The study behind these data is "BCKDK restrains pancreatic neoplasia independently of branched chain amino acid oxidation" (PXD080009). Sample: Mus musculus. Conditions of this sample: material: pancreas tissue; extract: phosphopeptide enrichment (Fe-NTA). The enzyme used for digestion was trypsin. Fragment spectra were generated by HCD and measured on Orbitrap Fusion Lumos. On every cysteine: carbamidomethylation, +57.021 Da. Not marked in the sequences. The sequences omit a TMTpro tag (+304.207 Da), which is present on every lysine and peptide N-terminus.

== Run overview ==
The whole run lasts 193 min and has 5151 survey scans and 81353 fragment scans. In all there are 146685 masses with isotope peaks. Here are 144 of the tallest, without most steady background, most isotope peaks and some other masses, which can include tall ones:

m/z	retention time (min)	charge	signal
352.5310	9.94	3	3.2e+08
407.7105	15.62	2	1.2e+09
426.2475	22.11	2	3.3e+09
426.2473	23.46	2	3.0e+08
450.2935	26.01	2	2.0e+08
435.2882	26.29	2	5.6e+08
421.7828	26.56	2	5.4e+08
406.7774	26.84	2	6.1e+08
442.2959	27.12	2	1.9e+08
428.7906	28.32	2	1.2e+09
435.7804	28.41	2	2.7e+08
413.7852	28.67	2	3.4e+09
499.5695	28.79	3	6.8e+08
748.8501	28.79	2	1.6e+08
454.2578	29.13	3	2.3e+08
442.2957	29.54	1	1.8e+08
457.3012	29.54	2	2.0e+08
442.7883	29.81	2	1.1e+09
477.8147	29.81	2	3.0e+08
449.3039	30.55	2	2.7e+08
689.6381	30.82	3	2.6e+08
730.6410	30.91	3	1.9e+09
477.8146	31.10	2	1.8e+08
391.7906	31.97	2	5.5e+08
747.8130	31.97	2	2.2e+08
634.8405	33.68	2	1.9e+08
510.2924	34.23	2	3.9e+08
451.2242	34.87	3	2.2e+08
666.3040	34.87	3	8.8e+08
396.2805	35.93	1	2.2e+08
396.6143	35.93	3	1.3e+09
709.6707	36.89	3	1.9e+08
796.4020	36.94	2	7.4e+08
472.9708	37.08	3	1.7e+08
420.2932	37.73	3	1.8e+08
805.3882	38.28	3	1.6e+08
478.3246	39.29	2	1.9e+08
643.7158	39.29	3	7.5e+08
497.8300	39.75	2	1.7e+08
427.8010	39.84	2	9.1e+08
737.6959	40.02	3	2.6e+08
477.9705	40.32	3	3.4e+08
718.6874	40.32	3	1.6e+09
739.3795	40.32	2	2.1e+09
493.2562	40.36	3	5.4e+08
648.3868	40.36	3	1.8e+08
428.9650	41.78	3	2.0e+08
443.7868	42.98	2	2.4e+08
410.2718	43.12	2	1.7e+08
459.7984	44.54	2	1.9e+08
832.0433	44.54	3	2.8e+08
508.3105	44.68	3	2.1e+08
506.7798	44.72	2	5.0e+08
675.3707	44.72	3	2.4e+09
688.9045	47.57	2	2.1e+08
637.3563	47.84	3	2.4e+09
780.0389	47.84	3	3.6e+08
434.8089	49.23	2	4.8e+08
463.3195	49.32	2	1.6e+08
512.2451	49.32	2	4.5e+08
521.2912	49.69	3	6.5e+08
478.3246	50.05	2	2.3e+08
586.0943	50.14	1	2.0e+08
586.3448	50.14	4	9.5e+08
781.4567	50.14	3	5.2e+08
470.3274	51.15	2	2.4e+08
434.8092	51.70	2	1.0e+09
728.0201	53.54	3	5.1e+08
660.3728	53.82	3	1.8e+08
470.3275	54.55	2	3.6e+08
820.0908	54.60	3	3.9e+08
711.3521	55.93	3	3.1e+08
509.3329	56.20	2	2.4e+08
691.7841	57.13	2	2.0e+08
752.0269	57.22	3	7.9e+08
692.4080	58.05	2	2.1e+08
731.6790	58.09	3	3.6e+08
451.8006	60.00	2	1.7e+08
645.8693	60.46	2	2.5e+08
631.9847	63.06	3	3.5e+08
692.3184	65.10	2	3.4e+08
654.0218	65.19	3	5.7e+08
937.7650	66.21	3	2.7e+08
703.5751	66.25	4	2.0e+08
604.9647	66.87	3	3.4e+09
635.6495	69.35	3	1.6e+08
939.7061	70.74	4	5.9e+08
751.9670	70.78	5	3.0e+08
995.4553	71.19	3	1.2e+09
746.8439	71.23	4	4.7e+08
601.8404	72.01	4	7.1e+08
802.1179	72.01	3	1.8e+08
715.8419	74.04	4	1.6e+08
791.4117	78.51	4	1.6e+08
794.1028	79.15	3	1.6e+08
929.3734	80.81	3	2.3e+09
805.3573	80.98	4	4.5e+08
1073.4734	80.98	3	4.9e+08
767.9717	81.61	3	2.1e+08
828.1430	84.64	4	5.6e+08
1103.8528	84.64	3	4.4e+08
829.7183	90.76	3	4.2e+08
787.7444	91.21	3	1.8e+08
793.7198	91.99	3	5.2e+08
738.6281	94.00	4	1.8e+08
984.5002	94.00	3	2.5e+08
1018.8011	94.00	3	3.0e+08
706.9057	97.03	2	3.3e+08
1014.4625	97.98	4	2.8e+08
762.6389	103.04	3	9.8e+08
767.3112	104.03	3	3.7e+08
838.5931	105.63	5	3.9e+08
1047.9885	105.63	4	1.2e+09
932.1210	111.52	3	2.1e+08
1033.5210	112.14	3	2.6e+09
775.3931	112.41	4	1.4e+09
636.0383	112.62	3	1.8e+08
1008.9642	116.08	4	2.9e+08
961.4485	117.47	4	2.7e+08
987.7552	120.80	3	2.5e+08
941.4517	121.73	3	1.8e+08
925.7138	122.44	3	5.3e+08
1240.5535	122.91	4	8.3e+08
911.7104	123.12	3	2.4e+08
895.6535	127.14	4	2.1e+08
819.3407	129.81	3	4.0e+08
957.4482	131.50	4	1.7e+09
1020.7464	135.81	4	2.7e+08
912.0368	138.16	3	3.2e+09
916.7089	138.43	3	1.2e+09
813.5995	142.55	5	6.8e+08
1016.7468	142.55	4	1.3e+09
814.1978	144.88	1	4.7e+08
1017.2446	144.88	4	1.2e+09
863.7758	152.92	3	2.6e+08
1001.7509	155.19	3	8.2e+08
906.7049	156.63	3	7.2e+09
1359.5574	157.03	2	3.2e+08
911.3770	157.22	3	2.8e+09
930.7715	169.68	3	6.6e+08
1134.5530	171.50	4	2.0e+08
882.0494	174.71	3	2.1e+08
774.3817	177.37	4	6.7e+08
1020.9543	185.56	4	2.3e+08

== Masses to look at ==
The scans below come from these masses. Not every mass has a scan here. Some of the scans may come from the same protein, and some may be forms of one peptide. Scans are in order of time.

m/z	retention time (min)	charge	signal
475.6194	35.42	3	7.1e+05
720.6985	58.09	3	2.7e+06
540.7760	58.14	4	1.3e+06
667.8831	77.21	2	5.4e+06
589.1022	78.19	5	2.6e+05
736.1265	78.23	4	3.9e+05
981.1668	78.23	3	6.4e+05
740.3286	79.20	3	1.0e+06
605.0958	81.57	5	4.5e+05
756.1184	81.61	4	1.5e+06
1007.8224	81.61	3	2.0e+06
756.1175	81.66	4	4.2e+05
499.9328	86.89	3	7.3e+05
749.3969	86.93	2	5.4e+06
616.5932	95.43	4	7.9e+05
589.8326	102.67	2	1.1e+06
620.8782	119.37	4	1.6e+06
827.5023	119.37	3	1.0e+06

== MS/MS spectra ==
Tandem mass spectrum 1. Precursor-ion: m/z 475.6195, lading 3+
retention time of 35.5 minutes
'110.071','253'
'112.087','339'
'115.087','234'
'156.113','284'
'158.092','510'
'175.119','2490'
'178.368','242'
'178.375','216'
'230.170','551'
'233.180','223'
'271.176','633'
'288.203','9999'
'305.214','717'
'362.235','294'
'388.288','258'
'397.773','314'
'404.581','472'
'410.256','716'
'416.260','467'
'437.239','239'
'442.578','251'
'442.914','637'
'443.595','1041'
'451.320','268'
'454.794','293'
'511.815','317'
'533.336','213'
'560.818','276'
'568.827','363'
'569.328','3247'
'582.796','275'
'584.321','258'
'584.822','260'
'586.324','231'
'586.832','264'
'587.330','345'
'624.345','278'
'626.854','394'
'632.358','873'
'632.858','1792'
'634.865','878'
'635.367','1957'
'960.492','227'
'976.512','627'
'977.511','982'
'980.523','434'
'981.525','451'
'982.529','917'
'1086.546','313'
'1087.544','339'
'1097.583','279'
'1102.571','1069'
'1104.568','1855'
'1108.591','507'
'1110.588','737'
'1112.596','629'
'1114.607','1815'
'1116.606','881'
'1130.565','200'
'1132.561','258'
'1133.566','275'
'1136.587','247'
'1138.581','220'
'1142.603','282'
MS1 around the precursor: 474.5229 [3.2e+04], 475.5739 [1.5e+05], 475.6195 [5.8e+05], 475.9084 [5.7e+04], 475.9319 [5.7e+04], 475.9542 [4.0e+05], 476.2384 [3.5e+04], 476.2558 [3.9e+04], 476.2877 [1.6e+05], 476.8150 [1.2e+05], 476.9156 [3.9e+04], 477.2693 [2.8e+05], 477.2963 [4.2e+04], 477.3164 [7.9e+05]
Sequence: GKNNDLR
Chance of being right: 0.99
Fragment assignments:
112.087	imm. R-NH3
158.092	y1-NH3
175.119	y1
271.176	y2-NH3
288.203	y2
305.214	whole tag
362.235	b1
397.773	b2^2+
454.794	b3^2+
511.815	b4^2+
560.818	b5-NH3^2+
569.328	b5^2+

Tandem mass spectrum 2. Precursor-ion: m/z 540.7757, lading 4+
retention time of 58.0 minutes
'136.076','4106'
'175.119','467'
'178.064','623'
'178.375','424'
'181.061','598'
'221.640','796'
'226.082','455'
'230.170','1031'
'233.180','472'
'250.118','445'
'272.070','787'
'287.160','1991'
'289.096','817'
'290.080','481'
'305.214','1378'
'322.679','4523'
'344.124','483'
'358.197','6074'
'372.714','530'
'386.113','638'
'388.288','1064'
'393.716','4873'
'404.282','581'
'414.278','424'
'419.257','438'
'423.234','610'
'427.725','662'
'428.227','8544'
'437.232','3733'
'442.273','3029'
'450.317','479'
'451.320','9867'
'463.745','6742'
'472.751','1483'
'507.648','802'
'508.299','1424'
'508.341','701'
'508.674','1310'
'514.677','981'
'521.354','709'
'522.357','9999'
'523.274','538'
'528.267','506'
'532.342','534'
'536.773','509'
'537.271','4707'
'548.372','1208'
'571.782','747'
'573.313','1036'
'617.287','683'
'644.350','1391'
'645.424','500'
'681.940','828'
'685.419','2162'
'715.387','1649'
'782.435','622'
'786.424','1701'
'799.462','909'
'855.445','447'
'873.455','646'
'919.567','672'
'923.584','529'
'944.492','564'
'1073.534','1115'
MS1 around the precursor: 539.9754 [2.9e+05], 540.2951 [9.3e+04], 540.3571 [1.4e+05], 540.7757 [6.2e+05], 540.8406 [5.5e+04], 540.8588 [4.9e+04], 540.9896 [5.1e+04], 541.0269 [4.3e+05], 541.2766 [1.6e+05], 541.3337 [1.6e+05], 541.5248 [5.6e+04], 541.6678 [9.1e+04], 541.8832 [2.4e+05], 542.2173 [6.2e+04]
Sequence: HMAAASAECQNYAK
Chance of being right: 0.99
Fragment assignments:
136.076	imm. Y
221.640	b1^2+
272.070	internal EC-H2O
287.160	b2^2+
289.096	internal CQ
290.080	internal EC
305.214	whole tag
322.679	b3^2+
358.197	b4^2+
393.716	b5^2+
414.278	a1
428.227	b6-H2O^2+
437.232	b6^2+
442.273	b1
451.320	y1
463.745	b7-H2O^2+
472.751	b7^2+
522.357	y2
528.267	b8-H2O^2+
537.271	b8^2+
573.313	b2
617.287	b9^2+
644.350	b3
685.419	y3
715.387	b4
782.435	y4-NH3
786.424	b5
799.462	y4
855.445	b6-H2O
873.455	b6
944.492	b7
1073.534	b8

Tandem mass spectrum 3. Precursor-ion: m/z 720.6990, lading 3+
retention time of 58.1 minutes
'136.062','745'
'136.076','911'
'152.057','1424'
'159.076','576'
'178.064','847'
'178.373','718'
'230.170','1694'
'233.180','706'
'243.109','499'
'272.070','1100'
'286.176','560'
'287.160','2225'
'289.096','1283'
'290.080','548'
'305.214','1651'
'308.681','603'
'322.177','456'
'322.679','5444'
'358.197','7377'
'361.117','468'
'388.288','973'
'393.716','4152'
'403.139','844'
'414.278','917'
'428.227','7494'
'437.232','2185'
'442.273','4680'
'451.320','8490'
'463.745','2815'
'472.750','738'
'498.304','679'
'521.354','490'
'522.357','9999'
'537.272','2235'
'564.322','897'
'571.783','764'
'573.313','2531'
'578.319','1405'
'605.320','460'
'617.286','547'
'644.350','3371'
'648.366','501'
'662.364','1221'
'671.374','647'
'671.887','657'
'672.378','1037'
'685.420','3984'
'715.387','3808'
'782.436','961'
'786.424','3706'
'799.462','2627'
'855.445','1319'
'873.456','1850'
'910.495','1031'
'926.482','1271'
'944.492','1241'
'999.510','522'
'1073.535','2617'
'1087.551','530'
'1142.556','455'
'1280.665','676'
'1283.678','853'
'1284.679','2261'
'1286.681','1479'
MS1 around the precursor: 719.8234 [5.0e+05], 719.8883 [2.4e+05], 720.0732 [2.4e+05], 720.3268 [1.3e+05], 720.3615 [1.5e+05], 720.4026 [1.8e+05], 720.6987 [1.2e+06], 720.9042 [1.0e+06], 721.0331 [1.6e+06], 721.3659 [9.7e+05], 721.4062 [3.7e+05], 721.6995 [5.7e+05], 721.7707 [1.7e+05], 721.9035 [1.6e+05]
The same neutral mass as scan 2, at another charge and at about the same time. The peaks in common include that scan's b7^2+, b8, b8^2+, b9^2+, y1, y2, y3 and y4.
Sequence: HMAAASAECQNYAK
Chance of being right: 0.99
Fragment assignments:
136.076	imm. Y
159.076	internal AS
243.109	internal QN
272.070	internal EC-H2O
287.160	b2^2+
289.096	internal CQ
290.080	internal EC
305.214	whole tag
322.679	b3^2+
358.197	b4^2+
361.117	internal AEC
393.716	b5^2+
403.139	internal CQN
414.278	a1
428.227	b6-H2O^2+
437.232	b6^2+
442.273	b1
451.320	y1
463.745	b7-H2O^2+
472.750	b7^2+
522.357	y2
537.272	b8^2+
573.313	b2
617.286	b9^2+
644.350	b3
685.420	y3
715.387	b4
782.436	y4-NH3
786.424	b5
799.462	y4
855.445	b6-H2O
873.456	b6
910.495	y5-NH3
926.482	b7-H2O
944.492	b7
1073.535	b8
1087.551	y6

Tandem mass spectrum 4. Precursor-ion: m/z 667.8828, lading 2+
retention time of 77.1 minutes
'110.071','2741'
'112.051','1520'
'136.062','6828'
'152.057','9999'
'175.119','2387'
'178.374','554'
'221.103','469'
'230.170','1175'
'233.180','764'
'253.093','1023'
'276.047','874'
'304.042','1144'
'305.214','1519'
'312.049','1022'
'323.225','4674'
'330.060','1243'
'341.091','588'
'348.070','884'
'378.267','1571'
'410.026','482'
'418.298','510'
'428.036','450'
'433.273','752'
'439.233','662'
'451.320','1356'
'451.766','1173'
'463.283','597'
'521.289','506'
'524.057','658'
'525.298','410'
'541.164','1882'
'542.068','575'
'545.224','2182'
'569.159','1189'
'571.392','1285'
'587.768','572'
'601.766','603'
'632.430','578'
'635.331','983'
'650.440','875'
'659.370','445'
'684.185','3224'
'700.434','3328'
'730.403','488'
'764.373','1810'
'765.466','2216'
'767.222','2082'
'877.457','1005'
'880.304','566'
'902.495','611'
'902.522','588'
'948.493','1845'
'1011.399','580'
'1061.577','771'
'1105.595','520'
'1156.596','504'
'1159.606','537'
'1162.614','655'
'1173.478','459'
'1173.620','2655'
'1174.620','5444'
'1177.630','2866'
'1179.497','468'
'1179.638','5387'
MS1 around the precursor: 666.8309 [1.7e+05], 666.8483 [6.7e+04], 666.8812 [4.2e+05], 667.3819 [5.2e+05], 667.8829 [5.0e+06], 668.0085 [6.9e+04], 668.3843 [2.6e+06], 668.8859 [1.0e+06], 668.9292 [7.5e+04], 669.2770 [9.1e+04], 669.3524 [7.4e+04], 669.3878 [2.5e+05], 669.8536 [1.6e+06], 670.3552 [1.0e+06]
Sequence: QSDELALVR
Chance of being right: 0.99
Fragment assignments:
175.119	y1
305.214	whole tag
433.273	b1
571.392	y5
635.331	b3
659.370	precursor-NH3^2+
700.434	y6
764.373	b4
877.457	b5
902.495	y8
948.493	b6
1061.577	b7

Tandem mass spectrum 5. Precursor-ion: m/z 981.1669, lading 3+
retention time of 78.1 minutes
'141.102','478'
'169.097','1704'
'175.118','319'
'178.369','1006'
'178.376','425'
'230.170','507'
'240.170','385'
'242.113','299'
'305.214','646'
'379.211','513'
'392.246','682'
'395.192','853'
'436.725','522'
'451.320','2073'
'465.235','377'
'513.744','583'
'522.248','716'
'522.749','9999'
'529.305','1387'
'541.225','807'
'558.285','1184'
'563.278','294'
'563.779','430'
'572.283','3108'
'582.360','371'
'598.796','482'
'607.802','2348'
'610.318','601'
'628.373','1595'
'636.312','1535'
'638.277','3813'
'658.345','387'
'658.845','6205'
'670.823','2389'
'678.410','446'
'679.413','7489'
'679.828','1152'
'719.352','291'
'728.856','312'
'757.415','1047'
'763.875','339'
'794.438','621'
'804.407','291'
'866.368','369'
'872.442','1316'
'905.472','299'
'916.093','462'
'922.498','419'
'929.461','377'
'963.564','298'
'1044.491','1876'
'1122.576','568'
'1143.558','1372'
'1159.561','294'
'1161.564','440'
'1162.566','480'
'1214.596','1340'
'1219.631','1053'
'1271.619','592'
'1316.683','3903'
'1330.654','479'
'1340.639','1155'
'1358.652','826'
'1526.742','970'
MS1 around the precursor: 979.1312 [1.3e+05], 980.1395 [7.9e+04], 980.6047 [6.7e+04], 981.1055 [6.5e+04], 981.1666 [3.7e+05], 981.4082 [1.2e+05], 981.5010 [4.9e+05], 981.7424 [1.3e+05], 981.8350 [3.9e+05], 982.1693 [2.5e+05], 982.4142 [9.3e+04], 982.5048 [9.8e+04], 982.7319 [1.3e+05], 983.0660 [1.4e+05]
Sequence: SHVEDGDVAGSPAVPPAEQDPMK
Chance of being right: 0.99
Fragment assignments:
141.102	internal PA-CO
169.097	internal PA
242.113	internal GSP
305.214	whole tag
379.211	b4^2+
392.246	b1
395.192	internal PPAE
436.725	b5^2+
451.320	y1
465.235	b6^2+
513.744	b7-H2O^2+
522.749	b7^2+
529.305	b2
541.225	internal PAEQD
563.278	b8-H2O^2+
572.283	b8^2+
582.360	y2
598.796	b9-H2O^2+
607.802	b9^2+
610.318	y8^2+
628.373	b3
636.312	b10^2+
638.277	internal PPAEQD
658.845	y9^2+
670.823	b11-H2O^2+
679.413	y3
679.828	b11^2+
719.352	b12-H2O^2+
757.415	b4
763.875	b13^2+
794.438	y4
804.407	b14-H2O^2+
872.442	b5
905.472	y5-NH3
922.498	y5
929.461	b6
1044.491	b7
1122.576	y7
1143.558	b8
1214.596	b9
1219.631	y8
1271.619	b10
1316.683	y9
1330.654	a11
1340.639	b11-H2O
1358.652	b11
1526.742	b13

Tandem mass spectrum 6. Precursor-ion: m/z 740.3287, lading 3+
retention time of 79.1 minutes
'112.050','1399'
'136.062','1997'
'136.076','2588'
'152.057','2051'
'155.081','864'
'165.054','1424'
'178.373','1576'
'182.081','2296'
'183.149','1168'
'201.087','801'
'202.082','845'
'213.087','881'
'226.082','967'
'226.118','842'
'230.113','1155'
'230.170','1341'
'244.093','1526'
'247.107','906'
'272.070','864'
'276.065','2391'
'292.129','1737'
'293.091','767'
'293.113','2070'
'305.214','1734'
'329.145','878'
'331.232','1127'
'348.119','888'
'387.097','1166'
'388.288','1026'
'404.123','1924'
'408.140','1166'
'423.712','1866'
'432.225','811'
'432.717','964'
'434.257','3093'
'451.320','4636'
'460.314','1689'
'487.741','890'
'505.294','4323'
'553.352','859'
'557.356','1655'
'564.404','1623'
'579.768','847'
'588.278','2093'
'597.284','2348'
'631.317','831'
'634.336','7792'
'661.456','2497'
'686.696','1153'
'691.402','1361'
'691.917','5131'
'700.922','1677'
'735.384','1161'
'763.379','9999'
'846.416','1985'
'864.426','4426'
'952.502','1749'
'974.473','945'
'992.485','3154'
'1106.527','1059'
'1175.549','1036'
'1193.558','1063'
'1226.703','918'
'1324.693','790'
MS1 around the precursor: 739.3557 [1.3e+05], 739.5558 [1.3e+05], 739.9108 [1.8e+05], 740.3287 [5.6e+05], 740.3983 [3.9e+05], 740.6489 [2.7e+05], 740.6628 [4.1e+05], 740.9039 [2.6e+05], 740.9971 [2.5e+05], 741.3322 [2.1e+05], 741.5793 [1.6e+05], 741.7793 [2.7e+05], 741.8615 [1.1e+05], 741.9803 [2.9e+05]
Sequence: EAEETQNSLQAECDQY
Chance of being right: 0.99
Fragment assignments:
136.076	imm. Y
182.081	y1
292.129	y2-H2O
293.113	y2-NH3
305.214	whole tag
329.145	internal QAE
404.123	internal CDQ
408.140	y3-NH3
434.257	b1
505.294	b2
634.336	b3
735.384	a4
763.379	b4
846.416	b5-H2O
864.426	b5
974.473	b6-H2O
992.485	b6
1106.527	b7
1175.549	b8-H2O
1193.558	b8

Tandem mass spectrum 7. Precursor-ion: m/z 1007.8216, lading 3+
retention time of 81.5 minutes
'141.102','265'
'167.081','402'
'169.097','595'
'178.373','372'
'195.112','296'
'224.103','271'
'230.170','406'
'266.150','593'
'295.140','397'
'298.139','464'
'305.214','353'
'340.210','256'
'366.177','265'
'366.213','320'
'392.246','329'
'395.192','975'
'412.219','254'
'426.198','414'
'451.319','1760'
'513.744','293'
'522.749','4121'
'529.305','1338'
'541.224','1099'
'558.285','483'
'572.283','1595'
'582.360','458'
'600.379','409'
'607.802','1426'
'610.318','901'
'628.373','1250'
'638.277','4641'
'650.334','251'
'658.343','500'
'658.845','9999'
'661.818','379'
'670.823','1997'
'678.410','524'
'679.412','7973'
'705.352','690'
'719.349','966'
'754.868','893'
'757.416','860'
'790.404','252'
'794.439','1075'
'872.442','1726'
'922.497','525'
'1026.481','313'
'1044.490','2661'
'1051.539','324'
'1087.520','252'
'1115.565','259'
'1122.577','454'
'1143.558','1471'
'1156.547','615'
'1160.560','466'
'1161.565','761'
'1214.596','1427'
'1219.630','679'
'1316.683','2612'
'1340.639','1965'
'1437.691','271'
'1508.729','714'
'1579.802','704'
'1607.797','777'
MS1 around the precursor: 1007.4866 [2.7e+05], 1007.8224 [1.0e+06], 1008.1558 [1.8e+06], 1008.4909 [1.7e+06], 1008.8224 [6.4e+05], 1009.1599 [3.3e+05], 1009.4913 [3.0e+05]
Relative to scan 5, the neutral mass is about 79.96 Da heavier. The peaks in common include that scan's y3, y4, y5, y7, y8, y8^2+, y9 and y9^2+.
Sequence: SHVEDGDVAGS[Phospho]PAVPPAEQDPMK
Chance of being right: 0.99
Fragment assignments:
141.102	internal PA-CO
169.097	internal PA
195.112	internal PP
266.150	internal PPA
298.139	internal PAE
305.214	whole tag
340.210	y3^2+
366.177	internal HVE
392.246	b1
395.192	internal PPAE
426.198	internal PAEQ
451.319	y1
513.744	b7-H2O^2+
522.749	b7^2+
529.305	b2
541.224	internal PAEQD
572.283	b8^2+
582.360	y2
600.379	a3
607.802	b9^2+
610.318	y8^2+
628.373	b3
638.277	internal PPAEQD
650.334	y9-NH3^2+
658.845	y9^2+
670.823	b11-H3PO4^2+
679.412	y3
719.349	b12-H3PO4^2+
754.868	b13-H3PO4^2+
757.416	b4
794.439	y4
872.442	b5
922.497	y5
1026.481	b7-H2O
1044.490	b7
1051.539	y6
1115.565	a8
1122.577	y7
1143.558	b8
1214.596	b9
1219.630	y8
1316.683	y9
1340.639	b11-H3PO4
1437.691	b12-H3PO4
1508.729	b13-H3PO4
1607.797	b14-H3PO4

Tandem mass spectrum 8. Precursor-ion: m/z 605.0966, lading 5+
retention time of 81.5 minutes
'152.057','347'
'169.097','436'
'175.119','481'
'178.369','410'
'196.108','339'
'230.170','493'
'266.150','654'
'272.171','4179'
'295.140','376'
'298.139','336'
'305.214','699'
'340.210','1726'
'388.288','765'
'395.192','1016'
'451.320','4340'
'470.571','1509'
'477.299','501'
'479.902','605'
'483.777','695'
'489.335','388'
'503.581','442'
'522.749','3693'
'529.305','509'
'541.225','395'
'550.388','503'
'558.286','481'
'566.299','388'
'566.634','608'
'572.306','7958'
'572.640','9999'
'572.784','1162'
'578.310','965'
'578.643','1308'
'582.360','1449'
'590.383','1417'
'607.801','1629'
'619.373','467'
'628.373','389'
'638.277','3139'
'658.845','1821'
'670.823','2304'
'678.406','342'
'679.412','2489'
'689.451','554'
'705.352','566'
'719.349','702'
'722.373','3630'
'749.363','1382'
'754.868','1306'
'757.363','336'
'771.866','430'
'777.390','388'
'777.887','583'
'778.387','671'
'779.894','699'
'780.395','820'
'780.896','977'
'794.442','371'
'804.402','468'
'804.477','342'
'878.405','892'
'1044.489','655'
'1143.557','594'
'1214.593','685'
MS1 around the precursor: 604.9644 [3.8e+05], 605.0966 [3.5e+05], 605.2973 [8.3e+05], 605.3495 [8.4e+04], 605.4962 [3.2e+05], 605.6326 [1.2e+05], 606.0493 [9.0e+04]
The same neutral mass as scan 7, at another charge and at about the same time. Shared peaks include that scan's b9, b9^2+, y1, y2, y3, y3^2+, y4 and y9^2+.
Sequence: SHVEDGDVAGS[Phospho]PAVPPAEQDPMK
Chance of being right: 0.99
Fragment assignments:
266.150	internal PPA
298.139	internal PAE
305.214	whole tag
340.210	y3^2+
395.192	internal PPAE
451.320	y1
522.749	b7^2+
529.305	b2
541.225	internal PAEQD
582.360	y2
607.801	b9^2+
628.373	b3
638.277	internal PPAEQD
658.845	y9^2+
670.823	b11-H3PO4^2+
679.412	y3
719.349	b12-H3PO4^2+
754.868	b13-H3PO4^2+
794.442	y4
804.402	b14-H3PO4^2+
1044.489	b7
1143.557	b8
1214.593	b9

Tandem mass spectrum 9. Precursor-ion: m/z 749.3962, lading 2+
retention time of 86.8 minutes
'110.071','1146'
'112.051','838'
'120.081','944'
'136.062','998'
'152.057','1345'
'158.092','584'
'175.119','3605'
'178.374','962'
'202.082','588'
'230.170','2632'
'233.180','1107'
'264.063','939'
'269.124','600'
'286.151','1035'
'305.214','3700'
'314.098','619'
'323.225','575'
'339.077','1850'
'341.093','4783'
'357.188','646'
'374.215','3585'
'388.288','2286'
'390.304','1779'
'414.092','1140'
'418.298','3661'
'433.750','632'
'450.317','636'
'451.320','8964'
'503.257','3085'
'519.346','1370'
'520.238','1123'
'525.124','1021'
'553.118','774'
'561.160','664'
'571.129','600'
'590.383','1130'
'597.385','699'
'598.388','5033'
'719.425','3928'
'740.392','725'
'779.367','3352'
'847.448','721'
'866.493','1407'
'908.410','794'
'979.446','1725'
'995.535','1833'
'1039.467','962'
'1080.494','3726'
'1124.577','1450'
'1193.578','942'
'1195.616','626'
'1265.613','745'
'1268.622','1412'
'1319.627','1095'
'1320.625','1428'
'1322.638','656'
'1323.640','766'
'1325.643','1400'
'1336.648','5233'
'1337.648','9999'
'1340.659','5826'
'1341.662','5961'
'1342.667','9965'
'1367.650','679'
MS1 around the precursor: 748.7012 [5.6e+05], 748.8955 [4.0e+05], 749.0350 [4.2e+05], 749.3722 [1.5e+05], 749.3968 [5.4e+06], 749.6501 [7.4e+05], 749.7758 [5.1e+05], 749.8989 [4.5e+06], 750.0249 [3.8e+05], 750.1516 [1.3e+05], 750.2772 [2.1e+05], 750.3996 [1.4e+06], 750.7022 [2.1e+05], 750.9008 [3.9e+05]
Sequence: LTAEFEEAQR
Chance of being right: 0.99
Fragment assignments:
120.081	imm. F
158.092	y1-NH3
175.119	y1
286.151	y2-NH3
305.214	whole tag
357.188	y3-NH3
374.215	y3
390.304	a1
418.298	b1
503.257	y4
519.346	b2
590.383	b3
719.425	b4
740.392	precursor-H2O^2+
779.367	y6
866.493	b5
908.410	y7
979.446	y8
995.535	b6
1080.494	y9
1124.577	b7
1195.616	b8

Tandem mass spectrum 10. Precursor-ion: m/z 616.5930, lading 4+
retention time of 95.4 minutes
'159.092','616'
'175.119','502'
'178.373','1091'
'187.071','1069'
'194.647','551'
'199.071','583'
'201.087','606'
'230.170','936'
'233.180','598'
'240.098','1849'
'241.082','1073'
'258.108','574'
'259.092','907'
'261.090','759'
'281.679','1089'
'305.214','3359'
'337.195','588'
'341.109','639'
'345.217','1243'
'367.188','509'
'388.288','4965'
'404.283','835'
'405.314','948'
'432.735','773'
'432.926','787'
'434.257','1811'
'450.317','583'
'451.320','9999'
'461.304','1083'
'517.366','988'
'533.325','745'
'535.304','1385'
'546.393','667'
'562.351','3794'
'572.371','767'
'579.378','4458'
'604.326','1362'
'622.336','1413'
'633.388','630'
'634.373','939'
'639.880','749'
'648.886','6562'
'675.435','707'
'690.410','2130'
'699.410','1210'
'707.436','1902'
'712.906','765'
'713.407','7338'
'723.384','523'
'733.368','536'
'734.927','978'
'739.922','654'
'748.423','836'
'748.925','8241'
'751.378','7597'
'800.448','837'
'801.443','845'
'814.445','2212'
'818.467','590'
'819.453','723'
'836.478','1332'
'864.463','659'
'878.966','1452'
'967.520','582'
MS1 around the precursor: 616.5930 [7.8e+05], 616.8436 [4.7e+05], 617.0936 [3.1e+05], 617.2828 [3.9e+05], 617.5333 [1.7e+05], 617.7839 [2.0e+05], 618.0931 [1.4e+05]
Sequence: ETSELKEAMEQQK
Chance of being right: 0.99
Fragment assignments:
201.087	internal EA
240.098	internal EQ-H2O
258.108	internal EQ
261.090	internal ME
281.679	y2-NH3^2+
305.214	whole tag
434.257	b1
451.320	y1
535.304	b2
546.393	internal LK
562.351	y2-NH3
579.378	y2
604.326	b3-H2O
622.336	b3
633.388	internal KEA
639.880	b6-H2O^2+
648.886	b6^2+
675.435	internal ELK
690.410	y3-NH3
707.436	y3
713.407	b7^2+
723.384	a4
733.368	b4-H2O
739.922	b8-H2O^2+
748.925	b8^2+
751.378	b4
800.448	y8^2+
814.445	b9^2+
818.467	y4-H2O
819.453	y4-NH3
836.478	y4
864.463	b5
878.966	b10^2+
967.520	y5

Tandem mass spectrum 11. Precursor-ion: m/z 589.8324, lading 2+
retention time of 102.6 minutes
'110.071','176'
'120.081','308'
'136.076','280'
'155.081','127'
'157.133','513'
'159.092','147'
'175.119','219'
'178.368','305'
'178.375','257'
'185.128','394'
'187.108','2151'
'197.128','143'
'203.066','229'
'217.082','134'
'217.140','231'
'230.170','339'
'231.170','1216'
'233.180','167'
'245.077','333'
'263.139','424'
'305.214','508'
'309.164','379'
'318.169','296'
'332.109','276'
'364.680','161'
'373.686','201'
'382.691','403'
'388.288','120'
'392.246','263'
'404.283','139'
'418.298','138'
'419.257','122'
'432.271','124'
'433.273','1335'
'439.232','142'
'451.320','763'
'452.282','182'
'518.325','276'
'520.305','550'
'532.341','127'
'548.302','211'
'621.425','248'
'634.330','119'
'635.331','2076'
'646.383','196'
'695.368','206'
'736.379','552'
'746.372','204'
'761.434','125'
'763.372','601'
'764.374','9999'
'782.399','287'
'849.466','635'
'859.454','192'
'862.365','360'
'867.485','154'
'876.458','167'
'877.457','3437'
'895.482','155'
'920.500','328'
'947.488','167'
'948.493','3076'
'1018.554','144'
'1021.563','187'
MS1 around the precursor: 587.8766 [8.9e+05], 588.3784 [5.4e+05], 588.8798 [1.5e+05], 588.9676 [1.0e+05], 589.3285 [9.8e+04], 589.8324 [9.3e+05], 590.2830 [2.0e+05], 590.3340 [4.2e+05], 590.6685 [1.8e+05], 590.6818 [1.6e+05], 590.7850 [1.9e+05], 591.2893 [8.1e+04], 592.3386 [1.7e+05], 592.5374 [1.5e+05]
Against scan 4, this peptide measures about 156.10 Da lighter. Recurring here: scan 4's b1, b3, b4, b5 and b6.
Sequence: QSDELALV
Chance of being right: 0.99
Fragment assignments:
157.133	internal LA-CO
185.128	internal LA
203.066	internal SD
217.082	internal DE-CO
231.170	y2
245.077	internal DE
305.214	whole tag
332.109	internal SDE
433.273	b1
520.305	b2
635.331	b3
736.379	a4
764.374	b4
849.466	a5
859.454	b5-H2O
877.457	b5
920.500	a6
948.493	b6

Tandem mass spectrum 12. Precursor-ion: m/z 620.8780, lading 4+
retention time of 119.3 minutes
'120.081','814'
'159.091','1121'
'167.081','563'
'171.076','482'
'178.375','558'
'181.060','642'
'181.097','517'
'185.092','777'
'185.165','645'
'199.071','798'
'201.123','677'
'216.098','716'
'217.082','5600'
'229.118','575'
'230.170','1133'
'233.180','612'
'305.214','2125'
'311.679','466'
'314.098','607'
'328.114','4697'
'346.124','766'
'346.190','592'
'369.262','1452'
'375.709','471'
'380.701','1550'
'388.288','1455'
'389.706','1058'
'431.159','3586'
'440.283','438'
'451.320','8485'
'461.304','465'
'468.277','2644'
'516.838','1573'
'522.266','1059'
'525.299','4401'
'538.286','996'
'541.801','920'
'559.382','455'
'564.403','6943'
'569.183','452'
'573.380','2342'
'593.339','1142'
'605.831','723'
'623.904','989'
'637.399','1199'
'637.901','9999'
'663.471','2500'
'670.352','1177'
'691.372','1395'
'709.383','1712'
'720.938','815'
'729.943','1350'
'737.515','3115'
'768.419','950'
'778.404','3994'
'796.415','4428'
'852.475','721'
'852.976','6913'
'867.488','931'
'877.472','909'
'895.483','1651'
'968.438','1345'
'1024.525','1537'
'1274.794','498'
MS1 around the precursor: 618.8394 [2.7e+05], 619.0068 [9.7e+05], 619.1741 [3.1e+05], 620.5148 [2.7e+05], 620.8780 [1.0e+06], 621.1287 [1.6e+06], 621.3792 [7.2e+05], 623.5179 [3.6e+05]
Sequence: KPPTLEPSMDIVLK
Chance of being right: 0.99
Fragment assignments:
305.214	whole tag
369.262	b1^2+
431.159	internal PSMD
451.320	y1
516.838	b4^2+
538.286	internal PPTLE
564.403	y2
573.380	b5^2+
637.901	b6^2+
663.471	y3
720.938	b8-H2O^2+
729.943	b8^2+
737.515	b1
852.976	b10^2+
1274.794	b6

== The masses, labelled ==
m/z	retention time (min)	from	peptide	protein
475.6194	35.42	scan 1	GKNNDLR	Rrbp1
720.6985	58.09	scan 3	HMAAASAECQNYAK	Rrbp1
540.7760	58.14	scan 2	HMAAASAECQNYAK	Rrbp1
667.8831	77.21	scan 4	QSDELALVR	Rrbp1
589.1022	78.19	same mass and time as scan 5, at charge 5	SHVEDGDVAGSPAVPPAEQDPMK	Rrbp1
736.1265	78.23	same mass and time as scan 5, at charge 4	SHVEDGDVAGSPAVPPAEQDPMK	Rrbp1
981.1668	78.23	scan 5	SHVEDGDVAGSPAVPPAEQDPMK	Rrbp1
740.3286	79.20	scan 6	EAEETQNSLQAECDQY	Rrbp1
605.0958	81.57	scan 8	SHVEDGDVAGS[Phospho]PAVPPAEQDPMK	Rrbp1
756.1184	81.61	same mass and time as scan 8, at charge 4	SHVEDGDVAGS[Phospho]PAVPPAEQDPMK	Rrbp1
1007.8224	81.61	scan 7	SHVEDGDVAGS[Phospho]PAVPPAEQDPMK	Rrbp1
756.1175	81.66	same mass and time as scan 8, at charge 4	SHVEDGDVAGS[Phospho]PAVPPAEQDPMK	Rrbp1
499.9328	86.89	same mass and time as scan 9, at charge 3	LTAEFEEAQR	Rrbp1
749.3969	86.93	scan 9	LTAEFEEAQR	Rrbp1
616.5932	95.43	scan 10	ETSELKEAMEQQK	Rrbp1
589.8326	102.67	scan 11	QSDELALV	Rrbp1
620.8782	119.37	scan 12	KPPTLEPSMDIVLK	Rrbp1
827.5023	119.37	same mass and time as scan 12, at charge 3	KPPTLEPSMDIVLK	Rrbp1

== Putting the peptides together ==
- Scans 1, 2, 3, 4, 5, 6, 7, 8, 9, 10, 11 and 12: 9 peptides of Ribosome-binding protein 1 (Rrbp1, Q99PL5). These scans cover residues 1202-1221, 1299-1312, 1315-1330, 1407-1420, 1446-1454, 1462-1484 and 1506-1515 of its 1605 residues.